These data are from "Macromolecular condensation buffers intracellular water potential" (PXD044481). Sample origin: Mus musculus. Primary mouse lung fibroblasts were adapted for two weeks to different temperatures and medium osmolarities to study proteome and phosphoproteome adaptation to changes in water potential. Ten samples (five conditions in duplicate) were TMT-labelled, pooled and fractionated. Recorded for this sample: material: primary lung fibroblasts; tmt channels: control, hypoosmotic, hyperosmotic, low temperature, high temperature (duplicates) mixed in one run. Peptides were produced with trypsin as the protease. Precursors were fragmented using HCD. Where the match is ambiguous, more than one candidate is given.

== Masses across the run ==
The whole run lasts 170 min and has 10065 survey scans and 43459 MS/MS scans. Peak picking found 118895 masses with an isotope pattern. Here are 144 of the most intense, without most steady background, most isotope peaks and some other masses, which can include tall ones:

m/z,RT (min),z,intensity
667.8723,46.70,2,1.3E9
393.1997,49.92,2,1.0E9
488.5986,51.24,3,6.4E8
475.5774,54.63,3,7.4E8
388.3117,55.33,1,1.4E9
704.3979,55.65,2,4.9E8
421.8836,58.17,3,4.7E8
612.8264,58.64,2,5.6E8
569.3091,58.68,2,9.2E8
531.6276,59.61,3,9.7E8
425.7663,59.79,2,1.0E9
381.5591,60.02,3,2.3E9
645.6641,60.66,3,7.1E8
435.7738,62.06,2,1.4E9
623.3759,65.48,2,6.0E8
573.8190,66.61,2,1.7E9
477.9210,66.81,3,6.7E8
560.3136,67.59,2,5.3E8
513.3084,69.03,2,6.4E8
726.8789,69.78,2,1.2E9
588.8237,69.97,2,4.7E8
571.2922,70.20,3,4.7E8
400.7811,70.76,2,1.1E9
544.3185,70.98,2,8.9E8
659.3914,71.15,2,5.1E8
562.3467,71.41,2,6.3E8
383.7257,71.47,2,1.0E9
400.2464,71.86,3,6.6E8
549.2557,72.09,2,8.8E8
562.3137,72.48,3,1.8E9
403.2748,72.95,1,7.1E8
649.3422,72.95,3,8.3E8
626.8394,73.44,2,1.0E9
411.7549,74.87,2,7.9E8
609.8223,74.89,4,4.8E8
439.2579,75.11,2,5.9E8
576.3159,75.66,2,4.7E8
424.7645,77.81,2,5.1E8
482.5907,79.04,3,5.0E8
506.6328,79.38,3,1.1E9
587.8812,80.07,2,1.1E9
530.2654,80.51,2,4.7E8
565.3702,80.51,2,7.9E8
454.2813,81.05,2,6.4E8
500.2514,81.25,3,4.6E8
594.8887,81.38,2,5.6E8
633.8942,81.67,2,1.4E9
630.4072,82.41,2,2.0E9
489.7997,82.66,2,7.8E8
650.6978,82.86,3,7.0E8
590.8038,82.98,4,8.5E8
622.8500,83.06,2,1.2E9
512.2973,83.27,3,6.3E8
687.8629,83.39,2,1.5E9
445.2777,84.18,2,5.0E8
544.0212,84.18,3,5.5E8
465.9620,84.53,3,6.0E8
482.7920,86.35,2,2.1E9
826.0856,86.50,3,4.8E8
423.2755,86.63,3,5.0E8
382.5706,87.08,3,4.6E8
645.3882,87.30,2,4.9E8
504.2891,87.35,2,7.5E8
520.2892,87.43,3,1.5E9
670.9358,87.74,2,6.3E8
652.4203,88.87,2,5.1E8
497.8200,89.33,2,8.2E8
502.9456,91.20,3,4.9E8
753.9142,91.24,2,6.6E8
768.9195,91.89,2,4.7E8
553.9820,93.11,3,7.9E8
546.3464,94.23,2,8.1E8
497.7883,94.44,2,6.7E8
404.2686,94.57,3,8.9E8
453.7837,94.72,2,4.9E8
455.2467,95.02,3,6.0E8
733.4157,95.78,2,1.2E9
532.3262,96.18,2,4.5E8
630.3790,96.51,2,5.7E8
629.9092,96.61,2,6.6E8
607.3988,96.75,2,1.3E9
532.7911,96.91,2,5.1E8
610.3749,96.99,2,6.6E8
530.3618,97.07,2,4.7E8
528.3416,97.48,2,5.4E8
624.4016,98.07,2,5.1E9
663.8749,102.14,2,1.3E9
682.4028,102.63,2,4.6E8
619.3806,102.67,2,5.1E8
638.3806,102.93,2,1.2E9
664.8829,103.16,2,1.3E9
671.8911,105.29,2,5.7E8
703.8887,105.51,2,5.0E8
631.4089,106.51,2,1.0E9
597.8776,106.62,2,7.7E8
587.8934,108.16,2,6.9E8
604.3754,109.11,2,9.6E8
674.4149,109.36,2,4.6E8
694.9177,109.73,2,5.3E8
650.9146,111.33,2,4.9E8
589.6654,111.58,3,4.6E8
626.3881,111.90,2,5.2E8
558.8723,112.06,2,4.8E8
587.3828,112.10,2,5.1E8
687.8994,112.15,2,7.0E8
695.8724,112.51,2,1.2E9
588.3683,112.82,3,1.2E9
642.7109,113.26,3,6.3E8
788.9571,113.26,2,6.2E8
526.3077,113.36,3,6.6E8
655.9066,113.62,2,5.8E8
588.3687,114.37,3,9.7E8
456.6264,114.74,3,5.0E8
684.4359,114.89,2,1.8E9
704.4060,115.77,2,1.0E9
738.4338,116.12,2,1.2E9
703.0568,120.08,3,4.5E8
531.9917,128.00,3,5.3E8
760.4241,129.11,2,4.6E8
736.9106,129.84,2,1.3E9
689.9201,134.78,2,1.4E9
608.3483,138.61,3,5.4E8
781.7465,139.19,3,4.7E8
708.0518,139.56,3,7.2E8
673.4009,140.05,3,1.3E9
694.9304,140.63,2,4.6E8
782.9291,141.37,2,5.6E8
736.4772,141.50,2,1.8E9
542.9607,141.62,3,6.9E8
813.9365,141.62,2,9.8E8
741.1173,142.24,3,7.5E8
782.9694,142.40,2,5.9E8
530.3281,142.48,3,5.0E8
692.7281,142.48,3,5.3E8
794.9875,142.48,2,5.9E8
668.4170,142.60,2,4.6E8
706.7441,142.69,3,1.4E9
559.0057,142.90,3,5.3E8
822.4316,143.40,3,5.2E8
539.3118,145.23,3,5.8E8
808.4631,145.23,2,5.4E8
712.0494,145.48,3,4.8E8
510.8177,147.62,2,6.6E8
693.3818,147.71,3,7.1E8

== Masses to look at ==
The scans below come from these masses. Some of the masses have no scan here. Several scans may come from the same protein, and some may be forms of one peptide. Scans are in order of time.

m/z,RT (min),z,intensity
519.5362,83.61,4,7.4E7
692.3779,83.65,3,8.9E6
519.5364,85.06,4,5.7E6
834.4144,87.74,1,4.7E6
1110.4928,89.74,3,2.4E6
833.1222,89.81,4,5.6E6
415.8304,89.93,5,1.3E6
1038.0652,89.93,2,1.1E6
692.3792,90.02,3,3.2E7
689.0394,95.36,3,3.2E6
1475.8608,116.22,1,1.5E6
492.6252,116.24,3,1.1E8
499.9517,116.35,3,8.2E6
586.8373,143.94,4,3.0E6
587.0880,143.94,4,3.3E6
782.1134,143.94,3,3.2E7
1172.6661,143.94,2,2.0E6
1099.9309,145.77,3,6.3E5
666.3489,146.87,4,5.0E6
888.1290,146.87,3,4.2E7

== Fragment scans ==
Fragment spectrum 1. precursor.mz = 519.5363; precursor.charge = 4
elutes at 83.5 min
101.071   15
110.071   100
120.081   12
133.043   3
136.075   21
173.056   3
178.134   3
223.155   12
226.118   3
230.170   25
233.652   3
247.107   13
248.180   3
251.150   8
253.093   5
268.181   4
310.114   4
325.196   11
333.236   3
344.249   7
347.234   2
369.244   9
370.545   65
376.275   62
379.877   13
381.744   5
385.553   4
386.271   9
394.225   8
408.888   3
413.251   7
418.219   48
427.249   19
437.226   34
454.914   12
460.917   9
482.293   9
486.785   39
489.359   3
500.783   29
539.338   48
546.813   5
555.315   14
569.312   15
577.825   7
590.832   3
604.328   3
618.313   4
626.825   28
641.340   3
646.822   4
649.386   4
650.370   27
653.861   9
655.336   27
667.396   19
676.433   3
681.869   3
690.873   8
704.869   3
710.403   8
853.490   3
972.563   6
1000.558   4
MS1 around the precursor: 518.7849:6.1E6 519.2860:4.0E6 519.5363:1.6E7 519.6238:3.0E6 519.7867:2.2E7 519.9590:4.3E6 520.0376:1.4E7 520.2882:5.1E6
Call: [+229.1629]-RPPLC[+57.0215]FHN[+0.9840]GVQYK[+229.1629]
Conf.: 99%
Peak identities: 376.275 y1+, 539.338 y2+, 667.396 y3+, 386.271 b1+, 347.234 b4++, 853.490 b5+, 427.249 b5++, 1000.558 b6+, 500.783 b6++, 569.312 b7++, 379.877 b7+++, 626.825 b8++, 418.219 b8+++, 655.336 b9++, 437.226 b9+++, 704.869 b10++, 649.386 y3-H2O+, 650.370 y3-NH3+, 233.652 b2-NH3++, 676.433 b4-NH3+, 618.313 b8-NH3++, 646.822 b9-NH3++, 972.563 a6+, 173.056 int N[+0.9840]G, 253.093 int HN[+0.9840], 310.114 int HN[+0.9840]G, 101.071 imm. Q, 110.071 imm. H, 120.081 imm. F, 133.043 imm. C(cam), 136.075 imm. Y, 230.170 cleaved tag

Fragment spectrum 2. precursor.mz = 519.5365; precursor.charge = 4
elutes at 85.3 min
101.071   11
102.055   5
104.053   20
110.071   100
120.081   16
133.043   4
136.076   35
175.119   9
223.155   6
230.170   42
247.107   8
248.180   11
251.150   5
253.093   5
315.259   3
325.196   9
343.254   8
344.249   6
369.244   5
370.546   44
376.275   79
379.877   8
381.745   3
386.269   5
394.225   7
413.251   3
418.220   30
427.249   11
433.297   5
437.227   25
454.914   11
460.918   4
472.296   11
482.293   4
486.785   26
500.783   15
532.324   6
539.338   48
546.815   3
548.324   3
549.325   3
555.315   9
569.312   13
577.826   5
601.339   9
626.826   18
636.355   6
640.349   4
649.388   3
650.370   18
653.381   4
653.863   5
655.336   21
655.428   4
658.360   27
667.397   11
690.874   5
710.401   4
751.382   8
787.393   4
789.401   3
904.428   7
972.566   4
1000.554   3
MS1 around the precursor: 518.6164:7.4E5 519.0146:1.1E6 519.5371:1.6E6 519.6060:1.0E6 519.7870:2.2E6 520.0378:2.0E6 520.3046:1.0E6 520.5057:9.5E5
Same precursor as scan 1, but 2 min later. Recurring here: scan 1's b7+++, b8++, b8+++, b9++, b9+++, y1+, y2+ and y3+.
Call: [+229.1629]-RPPLC[+57.0215]FHN[+0.9840]GVQYK[+229.1629]
Conf.: 99%
Peak identities: 376.275 y1+, 539.338 y2+, 667.397 y3+, 386.269 b1+, 427.249 b5++, 1000.554 b6+, 500.783 b6++, 569.312 b7++, 379.877 b7+++, 626.826 b8++, 418.220 b8+++, 655.336 b9++, 437.227 b9+++, 649.388 y3-H2O+, 650.370 y3-NH3+, 972.566 a6+, 253.093 int HN[+0.9840], 101.071 imm. Q, 110.071 imm. H, 120.081 imm. F, 133.043 imm. C(cam), 136.076 imm. Y, 230.170 cleaved tag

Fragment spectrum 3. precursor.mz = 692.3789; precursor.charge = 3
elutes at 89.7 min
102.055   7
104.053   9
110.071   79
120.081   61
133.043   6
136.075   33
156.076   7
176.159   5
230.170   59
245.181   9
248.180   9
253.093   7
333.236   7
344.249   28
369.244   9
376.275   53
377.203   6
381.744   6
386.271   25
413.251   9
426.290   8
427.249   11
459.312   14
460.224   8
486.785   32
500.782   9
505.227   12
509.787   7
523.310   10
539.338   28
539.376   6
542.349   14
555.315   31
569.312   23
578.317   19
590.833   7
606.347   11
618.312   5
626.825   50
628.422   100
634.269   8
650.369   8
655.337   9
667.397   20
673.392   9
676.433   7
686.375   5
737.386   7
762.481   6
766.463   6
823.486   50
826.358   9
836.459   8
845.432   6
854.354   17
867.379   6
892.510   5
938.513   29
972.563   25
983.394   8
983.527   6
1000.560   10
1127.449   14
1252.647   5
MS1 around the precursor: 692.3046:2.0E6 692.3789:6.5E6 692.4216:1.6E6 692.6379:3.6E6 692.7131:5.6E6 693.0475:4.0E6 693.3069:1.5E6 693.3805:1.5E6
The same neutral mass as scan 1, at another charge, but 6 min later. Recurring here: scan 1's b6+, b6++, b7++, b8++, b9++, y1+, y2+ and y3+.
Call: [+229.1629]-RPPLC[+57.0215]FHN[+0.9840]GVQYK[+229.1629]
Conf.: 99%
Peak identities: 376.275 y1+, 539.338 y2+, 667.397 y3+, 766.463 y4+, 823.486 y5+, 938.513 y6+, 845.432 y12++, 386.271 b1+, 427.249 b5++, 1000.560 b6+, 500.782 b6++, 569.312 b7++, 1252.647 b8+, 626.825 b8++, 655.337 b9++, 650.369 y3-NH3+, 676.433 b4-NH3+, 836.459 b5-NH3+, 983.527 b6-NH3+, 618.312 b8-NH3++, 972.563 a6+, 686.375 precursor-H2O+++, 253.093 int HN[+0.9840], 110.071 imm. H, 120.081 imm. F, 133.043 imm. C(cam), 136.075 imm. Y, 230.170 cleaved tag

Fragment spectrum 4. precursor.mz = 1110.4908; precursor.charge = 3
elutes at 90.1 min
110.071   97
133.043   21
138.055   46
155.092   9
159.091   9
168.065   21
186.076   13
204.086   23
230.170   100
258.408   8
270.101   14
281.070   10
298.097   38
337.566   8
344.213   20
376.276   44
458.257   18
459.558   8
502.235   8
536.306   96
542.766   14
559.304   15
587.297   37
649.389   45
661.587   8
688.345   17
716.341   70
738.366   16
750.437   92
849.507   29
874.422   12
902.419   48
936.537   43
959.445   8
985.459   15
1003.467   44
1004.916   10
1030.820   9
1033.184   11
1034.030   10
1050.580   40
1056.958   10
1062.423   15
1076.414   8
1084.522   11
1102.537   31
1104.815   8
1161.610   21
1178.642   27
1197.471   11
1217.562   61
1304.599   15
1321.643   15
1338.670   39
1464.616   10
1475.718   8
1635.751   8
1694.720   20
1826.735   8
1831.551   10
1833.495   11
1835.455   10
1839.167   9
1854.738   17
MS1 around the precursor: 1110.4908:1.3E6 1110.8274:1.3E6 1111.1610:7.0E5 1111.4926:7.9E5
Call: [+229.1629]-NNEEWTVDSC[+57.0215]TEC[+57.0215]HC[+57.0215]QNSVTIC[+57.0215]K[+229.1629]
Conf.: 99%
Peak identities: 376.276 y1+, 536.306 y2+, 649.389 y3+, 750.437 y4+, 849.507 y5+, 936.537 y6+, 1050.580 y7+, 1178.642 y8+, 1338.670 y9+, 1475.718 y10+, 738.366 y10++, 1635.751 y11+, 1056.958 y15++, 344.213 b1+, 458.257 b2+, 587.297 b3+, 716.341 b4+, 902.419 b5+, 1003.467 b6+, 1102.537 b7+, 1217.562 b8+, 1304.599 b9+, 1464.616 b10+, 1694.720 b12+, 1854.738 b13+, 1076.414 b15++, 1197.471 b17++, 1161.610 y8-NH3+, 1321.643 y9-NH3+, 985.459 b6-H2O+, 1084.522 b7-H2O+, 559.304 a3+, 688.345 a4+, 874.422 a5+, 1104.815 precursor-NH3+++, 270.101 int C[+57.0215]H-CO, 298.097 int C[+57.0215]H, 110.071 imm. H, 133.043 imm. C(cam), 159.091 imm. W, 230.170 cleaved tag

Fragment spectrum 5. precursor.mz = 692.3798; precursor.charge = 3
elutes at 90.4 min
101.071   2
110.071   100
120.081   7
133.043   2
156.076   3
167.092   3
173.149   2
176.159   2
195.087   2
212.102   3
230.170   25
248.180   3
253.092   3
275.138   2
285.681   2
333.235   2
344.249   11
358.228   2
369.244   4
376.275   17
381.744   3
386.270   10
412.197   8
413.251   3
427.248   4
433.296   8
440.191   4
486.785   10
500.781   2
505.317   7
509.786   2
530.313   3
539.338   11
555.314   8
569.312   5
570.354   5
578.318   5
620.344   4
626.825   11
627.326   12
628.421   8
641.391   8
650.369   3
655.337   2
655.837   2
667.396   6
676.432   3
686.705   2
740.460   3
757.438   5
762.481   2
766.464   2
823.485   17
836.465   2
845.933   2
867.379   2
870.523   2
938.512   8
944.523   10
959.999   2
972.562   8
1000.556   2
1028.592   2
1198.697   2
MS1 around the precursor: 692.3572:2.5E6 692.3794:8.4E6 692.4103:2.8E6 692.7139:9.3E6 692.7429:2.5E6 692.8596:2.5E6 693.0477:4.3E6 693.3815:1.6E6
The same neutral mass as scan 2, in a different charge state, but 5 min later. Shared peaks include scan 2's b6+, b6++, b7++, b8++, b9++, y1+, y2+ and y3+.
Call: [+229.1629]-RPPLC[+57.0215]FHN[+0.9840]GVQYK[+229.1629]
Conf.: 99%
Peak identities: 376.275 y1+, 539.338 y2+, 667.396 y3+, 766.464 y4+, 823.485 y5+, 938.512 y6+, 386.270 b1+, 427.248 b5++, 1000.556 b6+, 500.781 b6++, 569.312 b7++, 626.825 b8++, 655.337 b9++, 650.369 y3-NH3+, 676.432 b4-NH3+, 836.465 b5-NH3+, 972.562 a6+, 686.705 precursor-NH3+++, 253.092 int HN[+0.9840], 101.071 imm. Q, 110.071 imm. H, 120.081 imm. F, 133.043 imm. C(cam), 230.170 cleaved tag, 627.326 b8++ iso1, 655.837 b9++ iso1

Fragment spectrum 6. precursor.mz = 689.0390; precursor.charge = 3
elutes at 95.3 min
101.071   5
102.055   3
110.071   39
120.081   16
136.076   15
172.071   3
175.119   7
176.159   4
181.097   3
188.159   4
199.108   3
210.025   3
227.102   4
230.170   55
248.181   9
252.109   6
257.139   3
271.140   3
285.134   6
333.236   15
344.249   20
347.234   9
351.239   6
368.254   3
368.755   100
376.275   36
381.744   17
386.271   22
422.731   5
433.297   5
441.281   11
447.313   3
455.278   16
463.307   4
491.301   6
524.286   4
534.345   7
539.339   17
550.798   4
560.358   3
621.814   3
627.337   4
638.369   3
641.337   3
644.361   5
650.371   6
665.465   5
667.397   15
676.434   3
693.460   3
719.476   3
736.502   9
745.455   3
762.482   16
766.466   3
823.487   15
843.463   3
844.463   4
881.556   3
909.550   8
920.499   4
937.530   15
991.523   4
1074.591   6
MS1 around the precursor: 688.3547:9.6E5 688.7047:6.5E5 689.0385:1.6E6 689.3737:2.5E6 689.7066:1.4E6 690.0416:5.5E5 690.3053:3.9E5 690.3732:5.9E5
Compared with scan 3, this peptide measures about 10.02 Da lighter. Recurring here: that scan's b1+, y1+, y2+, y3+, y4+ and y5+. Moved by the same mass, divided by the ion's charge: scan 3's b8++ to 621.814.
Call: [+229.1629]-RPPLC[+47.9847]FHNGVQYK[+229.1629]
Conf.: 90%
Peak identities: 376.275 y1+, 539.339 y2+, 667.397 y3+, 766.466 y4+, 823.487 y5+, 937.530 y6+, 1074.591 y7+, 386.271 b1+, 693.460 b4+, 347.234 b4++, 422.731 b5++, 991.523 b6+, 621.814 b8++, 650.371 y3-NH3+, 920.499 y6-NH3+, 676.434 b4-NH3+, 665.465 a4+, 271.140 int NGV, 101.071 imm. Q, 110.071 imm. H, 120.081 imm. F, 136.076 imm. Y, 230.170 cleaved tag

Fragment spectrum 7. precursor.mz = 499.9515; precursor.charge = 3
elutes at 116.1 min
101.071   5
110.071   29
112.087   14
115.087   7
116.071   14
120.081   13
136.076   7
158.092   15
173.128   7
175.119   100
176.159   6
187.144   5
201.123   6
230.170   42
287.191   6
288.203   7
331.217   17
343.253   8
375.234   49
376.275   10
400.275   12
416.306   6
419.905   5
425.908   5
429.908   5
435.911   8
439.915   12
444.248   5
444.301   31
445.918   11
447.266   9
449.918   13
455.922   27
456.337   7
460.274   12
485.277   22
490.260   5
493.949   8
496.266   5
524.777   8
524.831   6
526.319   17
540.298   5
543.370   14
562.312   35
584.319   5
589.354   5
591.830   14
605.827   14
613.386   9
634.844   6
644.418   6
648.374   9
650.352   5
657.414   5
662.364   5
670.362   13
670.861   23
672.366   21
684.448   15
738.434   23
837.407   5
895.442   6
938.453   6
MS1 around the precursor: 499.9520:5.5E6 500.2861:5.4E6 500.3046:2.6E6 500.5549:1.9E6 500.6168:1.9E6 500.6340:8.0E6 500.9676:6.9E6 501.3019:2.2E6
Call: [+229.1629]-TIVTTLQDSIR plus a sodium ion in place of a proton (+21.982 Da), site not determined
Conf.: 90%
Peak identities: 175.119 y1+, 288.203 y2+, 375.234 y3+, 584.319 y10++, 331.217 b1+, 444.301 b2+, 543.370 b3+, 644.418 b4+, 158.092 y1-NH3+, 837.407 y7-NH3+, 938.453 y8-NH3+, 416.306 a2+, 493.949 precursor-H2O+++, 444.248 int TTLQ, 101.071 imm. Q, 112.087 imm. R-NH3, 230.170 cleaved tag

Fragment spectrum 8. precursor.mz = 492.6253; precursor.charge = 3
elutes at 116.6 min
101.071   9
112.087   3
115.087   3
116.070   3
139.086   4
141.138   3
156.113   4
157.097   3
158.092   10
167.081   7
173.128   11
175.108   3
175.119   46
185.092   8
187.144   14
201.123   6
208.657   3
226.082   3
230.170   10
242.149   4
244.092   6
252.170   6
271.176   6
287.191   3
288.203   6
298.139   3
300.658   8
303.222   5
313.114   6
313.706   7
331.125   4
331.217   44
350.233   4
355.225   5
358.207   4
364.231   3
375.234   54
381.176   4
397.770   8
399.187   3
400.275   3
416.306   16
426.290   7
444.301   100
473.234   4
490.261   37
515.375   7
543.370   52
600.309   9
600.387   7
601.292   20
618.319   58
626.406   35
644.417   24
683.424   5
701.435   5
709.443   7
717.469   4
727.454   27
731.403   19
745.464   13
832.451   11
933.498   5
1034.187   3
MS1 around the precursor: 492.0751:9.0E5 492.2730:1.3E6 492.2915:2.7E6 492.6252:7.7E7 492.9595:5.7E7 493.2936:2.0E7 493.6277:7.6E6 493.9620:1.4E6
Relative to scan 7, the neutral mass is about 21.98 Da lighter. Recurring here: that scan's b1+, b2+, b3+, b4+, y1+, y2+ and y3+.
Call: [+229.1629]-TIVTTLQDSIR
Conf.: 99%
Peak identities: 175.119 y1+, 288.203 y2+, 375.234 y3+, 490.261 y4+, 618.319 y5+, 731.403 y6+, 832.451 y7+, 933.498 y8+, 331.217 b1+, 444.301 b2+, 543.370 b3+, 644.417 b4+, 745.464 b5+, 158.092 y1-NH3+, 271.176 y2-NH3+, 358.207 y3-NH3+, 473.234 y4-NH3+, 600.309 y5-H2O+, 601.292 y5-NH3+, 300.658 y5-H2O++, 426.290 b2-H2O+, 626.406 b4-H2O+, 727.454 b5-H2O+, 303.222 a1+, 416.306 a2+, 515.375 a3+, 717.469 a5+, 173.128 int VT-CO, 201.123 int VT, 242.149 int LQ, 244.092 int QD, 313.114 int QDS-H2O, 331.125 int QDS, 101.071 imm. Q, 112.087 imm. R-NH3, 230.170 cleaved tag

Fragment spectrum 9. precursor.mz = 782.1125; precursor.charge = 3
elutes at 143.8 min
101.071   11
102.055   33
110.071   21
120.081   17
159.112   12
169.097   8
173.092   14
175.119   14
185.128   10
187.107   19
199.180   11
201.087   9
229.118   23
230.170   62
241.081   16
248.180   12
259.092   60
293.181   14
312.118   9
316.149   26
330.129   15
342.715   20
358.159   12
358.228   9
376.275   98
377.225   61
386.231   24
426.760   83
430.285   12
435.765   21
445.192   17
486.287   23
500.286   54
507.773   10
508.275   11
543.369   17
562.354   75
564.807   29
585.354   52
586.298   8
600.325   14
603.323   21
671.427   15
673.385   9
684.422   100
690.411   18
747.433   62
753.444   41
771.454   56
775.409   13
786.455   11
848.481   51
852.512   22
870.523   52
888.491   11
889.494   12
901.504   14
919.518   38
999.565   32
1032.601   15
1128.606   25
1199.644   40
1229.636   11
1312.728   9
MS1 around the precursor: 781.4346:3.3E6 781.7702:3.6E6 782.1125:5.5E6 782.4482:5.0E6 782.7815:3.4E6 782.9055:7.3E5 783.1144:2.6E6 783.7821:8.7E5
Call: [+229.1629]-QQVVSVEEALLATGQWK[+229.1629]
Conf.: 99%
Peak identities: 376.275 y1+, 562.354 y2+, 690.411 y3+, 747.433 y4+, 848.481 y5+, 919.518 y6+, 1032.601 y7+, 673.385 y10++, 358.228 b1+, 486.287 b2+, 585.354 b3+, 684.422 b4+, 771.454 b5+, 870.523 b6+, 999.565 b7+, 1128.606 b8+, 1199.644 b9+, 1312.728 b10+, 901.504 y6-H2O+, 753.444 b5-H2O+, 852.512 b6-H2O+, 159.112 int VS-CO, 169.097 int VS-H2O, 173.092 int AT, 185.128 int AL, 187.107 int VS, 201.087 int EA, 229.118 int VE, 241.081 int EE-H2O, 259.092 int EE, 312.118 int EEA-H2O, 316.149 int SVE, 330.129 int EEA, 358.159 int VEE, 445.192 int SVEE, 101.071 imm. Q, 102.055 imm. E, 230.170 cleaved tag

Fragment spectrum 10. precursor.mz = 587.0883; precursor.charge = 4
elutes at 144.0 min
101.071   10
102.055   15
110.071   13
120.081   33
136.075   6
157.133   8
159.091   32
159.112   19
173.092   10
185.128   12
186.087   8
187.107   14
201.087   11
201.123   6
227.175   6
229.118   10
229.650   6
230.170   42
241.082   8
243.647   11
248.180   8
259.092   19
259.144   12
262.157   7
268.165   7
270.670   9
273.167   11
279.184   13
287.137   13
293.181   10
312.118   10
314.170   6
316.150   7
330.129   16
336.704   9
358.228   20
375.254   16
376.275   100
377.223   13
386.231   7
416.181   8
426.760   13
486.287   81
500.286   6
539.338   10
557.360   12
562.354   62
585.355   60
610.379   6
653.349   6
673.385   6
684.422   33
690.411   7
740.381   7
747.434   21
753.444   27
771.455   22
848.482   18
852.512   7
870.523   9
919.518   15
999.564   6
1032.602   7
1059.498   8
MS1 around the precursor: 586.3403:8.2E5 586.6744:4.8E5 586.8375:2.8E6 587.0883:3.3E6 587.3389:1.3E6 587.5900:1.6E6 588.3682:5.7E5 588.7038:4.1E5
Call: [+229.1629]-QQVVSVEEALLATGQWK[+229.1629] isolated at M+1
Conf.: 99%
Peak identities: 376.275 y1+, 562.354 y2+, 690.411 y3+, 747.434 y4+, 848.482 y5+, 919.518 y6+, 1032.602 y7+, 673.385 y10++, 358.228 b1+, 486.287 b2+, 585.355 b3+, 684.422 b4+, 771.455 b5+, 870.523 b6+, 999.564 b7+, 273.167 y2-NH3++, 753.444 b5-H2O+, 852.512 b6-H2O+, 557.360 a3+, 157.133 int AL-CO, 159.112 int VS-CO, 173.092 int AT, 185.128 int AL, 186.087 int GQ, 187.107 int VS, 201.087 int EA, 201.123 int VE-CO, 227.175 int LL, 229.118 int VE, 241.082 int EE-H2O, 259.092 int EE, 312.118 int EEA-H2O, 314.170 int EAL, 316.150 int SVE, 330.129 int EEA, 101.071 imm. Q, 102.055 imm. E, 159.091 imm. W, 230.170 cleaved tag

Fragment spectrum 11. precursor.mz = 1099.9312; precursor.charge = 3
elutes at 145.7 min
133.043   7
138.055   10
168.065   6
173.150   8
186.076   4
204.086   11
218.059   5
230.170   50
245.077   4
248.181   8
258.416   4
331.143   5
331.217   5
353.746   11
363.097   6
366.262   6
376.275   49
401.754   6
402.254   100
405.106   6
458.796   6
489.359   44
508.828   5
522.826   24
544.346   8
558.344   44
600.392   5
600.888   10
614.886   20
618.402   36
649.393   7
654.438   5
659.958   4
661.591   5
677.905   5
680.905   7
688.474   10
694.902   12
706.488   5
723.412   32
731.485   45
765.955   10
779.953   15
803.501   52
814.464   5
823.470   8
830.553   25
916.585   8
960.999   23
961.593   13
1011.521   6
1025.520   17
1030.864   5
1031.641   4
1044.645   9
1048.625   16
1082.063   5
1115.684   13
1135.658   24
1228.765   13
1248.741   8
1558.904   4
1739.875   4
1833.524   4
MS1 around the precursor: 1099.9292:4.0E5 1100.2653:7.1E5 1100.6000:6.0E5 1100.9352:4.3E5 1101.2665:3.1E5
Call: [+229.1629]-TK[+229.1629]DLQAIC[+57.0215]GLSC[+57.0215]DELSSMVLELK[+229.1629]
Conf.: 99%
Peak identities: 376.275 y1+, 489.359 y2+, 618.402 y3+, 731.485 y4+, 830.553 y5+, 961.593 y6+, 1048.625 y7+, 1135.658 y8+, 1248.741 y9+, 1739.875 y13+, 331.217 b1+, 688.474 b2+, 803.501 b3+, 402.254 b3++, 916.585 b4+, 458.796 b4++, 1044.645 b5+, 522.826 b5++, 1115.684 b6+, 558.344 b6++, 1228.765 b7+, 614.886 b7++, 694.902 b8++, 723.412 b9++, 1558.904 b10+, 779.953 b10++, 823.470 b11++, 960.999 b13++, 1025.520 b14++, 1082.063 b15++, 600.392 y3-H2O+, 814.464 b11-H2O++, 218.059 int C[+57.0215]G, 245.077 int DE, 331.143 int IC[+57.0215]G, 363.097 int SC[+57.0215]D, 405.106 int C[+57.0215]DE, 133.043 imm. C(cam), 230.170 cleaved tag

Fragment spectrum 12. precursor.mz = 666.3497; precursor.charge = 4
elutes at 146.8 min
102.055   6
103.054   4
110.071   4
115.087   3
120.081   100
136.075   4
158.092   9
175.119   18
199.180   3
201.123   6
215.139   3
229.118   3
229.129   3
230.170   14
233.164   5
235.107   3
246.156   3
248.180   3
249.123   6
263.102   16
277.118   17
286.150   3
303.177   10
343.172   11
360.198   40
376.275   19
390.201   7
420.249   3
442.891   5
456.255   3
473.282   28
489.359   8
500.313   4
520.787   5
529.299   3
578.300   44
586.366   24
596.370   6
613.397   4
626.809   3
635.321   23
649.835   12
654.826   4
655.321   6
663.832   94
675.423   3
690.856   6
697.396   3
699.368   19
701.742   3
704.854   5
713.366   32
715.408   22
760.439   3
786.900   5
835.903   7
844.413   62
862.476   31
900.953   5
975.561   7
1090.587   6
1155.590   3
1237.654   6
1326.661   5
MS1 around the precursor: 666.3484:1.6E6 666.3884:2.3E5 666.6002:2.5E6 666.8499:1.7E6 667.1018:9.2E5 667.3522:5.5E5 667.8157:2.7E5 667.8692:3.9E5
Call: [+229.1629]-NRIPESGGDNGVFDIFELIGGAR
Conf.: 99%
Peak identities: 175.119 y1+, 246.156 y2+, 303.177 y3+, 360.198 y4+, 473.282 y5+, 586.366 y6+, 715.408 y7+, 862.476 y8+, 975.561 y9+, 1090.587 y10+, 1237.654 y11+, 500.313 b2+, 613.397 b3+, 420.249 b5++, 520.787 b8++, 1155.590 b9+, 578.300 b9++, 635.321 b10++, 1326.661 b11+, 663.832 b11++, 713.366 b12++, 786.900 b13++, 844.413 b14++, 900.953 b15++, 158.092 y1-NH3+, 229.129 y2-NH3+, 286.150 y3-NH3+, 343.172 y4-NH3+, 456.255 y5-NH3+, 697.396 y7-H2O+, 596.370 b3-NH3+, 626.809 b10-NH3++, 654.826 b11-H2O++, 655.321 b11-NH3++, 704.854 b12-NH3++, 835.903 b14-NH3++, 201.123 int DI-CO, 229.118 int DI, 235.107 int FD-CO, 249.123 int FE-CO, 263.102 int FD, 277.118 int FE, 390.201 int IFE, 102.055 imm. E, 120.081 imm. F, 230.170 cleaved tag

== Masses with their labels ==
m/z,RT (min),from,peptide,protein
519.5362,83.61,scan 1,[+229.1629]-RPPLC[+57.0215]FHN[+0.9840]GVQYK[+229.1629],Thbs1
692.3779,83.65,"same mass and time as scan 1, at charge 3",[+229.1629]-RPPLC[+57.0215]FHN[+0.9840]GVQYK[+229.1629],Thbs1
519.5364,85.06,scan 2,[+229.1629]-RPPLC[+57.0215]FHN[+0.9840]GVQYK[+229.1629],Thbs1
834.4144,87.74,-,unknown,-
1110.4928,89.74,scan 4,[+229.1629]-NNEEWTVDSC[+57.0215]TEC[+57.0215]HC[+57.0215]QNSVTIC[+57.0215]K[+229.1629],Thbs1
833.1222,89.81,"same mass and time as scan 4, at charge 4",[+229.1629]-NNEEWTVDSC[+57.0215]TEC[+57.0215]HC[+57.0215]QNSVTIC[+57.0215]K[+229.1629],Thbs1
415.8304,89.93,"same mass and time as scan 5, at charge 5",[+229.1629]-RPPLC[+57.0215]FHN[+0.9840]GVQYK[+229.1629],Thbs1
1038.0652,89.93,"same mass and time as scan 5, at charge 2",[+229.1629]-RPPLC[+57.0215]FHN[+0.9840]GVQYK[+229.1629],Thbs1
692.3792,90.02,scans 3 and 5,[+229.1629]-RPPLC[+57.0215]FHN[+0.9840]GVQYK[+229.1629],Thbs1
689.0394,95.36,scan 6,[+229.1629]-RPPLC[+47.9847]FHNGVQYK[+229.1629],Thbs1
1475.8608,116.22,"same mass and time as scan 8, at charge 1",[+229.1629]-TIVTTLQDSIR,Thbs1
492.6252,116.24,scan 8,[+229.1629]-TIVTTLQDSIR,Thbs1
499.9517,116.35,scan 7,"[+229.1629]-TIVTTLQDSIR plus a sodium ion in place of a proton (+21.982 Da), site not determined",Thbs1
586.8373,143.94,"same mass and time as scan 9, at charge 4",[+229.1629]-QQVVSVEEALLATGQWK[+229.1629],Thbs1
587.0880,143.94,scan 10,[+229.1629]-QQVVSVEEALLATGQWK[+229.1629] isolated at M+1,Thbs1
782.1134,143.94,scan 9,[+229.1629]-QQVVSVEEALLATGQWK[+229.1629],Thbs1
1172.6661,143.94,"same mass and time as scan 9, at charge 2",[+229.1629]-QQVVSVEEALLATGQWK[+229.1629],Thbs1
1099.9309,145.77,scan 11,[+229.1629]-TK[+229.1629]DLQAIC[+57.0215]GLSC[+57.0215]DELSSMVLELK[+229.1629],Thbs1
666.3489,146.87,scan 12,[+229.1629]-NRIPESGGDNGVFDIFELIGGAR,Thbs1
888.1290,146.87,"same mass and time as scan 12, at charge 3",[+229.1629]-NRIPESGGDNGVFDIFELIGGAR,Thbs1

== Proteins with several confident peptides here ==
- Scans 1, 2, 3, 4, 5, 6, 7, 8, 9, 10, 11 and 12: 6 peptides of Thrombospondin-1 (Thbs1, P35441). These scans cover residues 19-41, 138-154, 263-285, 289-299 and 314-349 of its 1170 residues.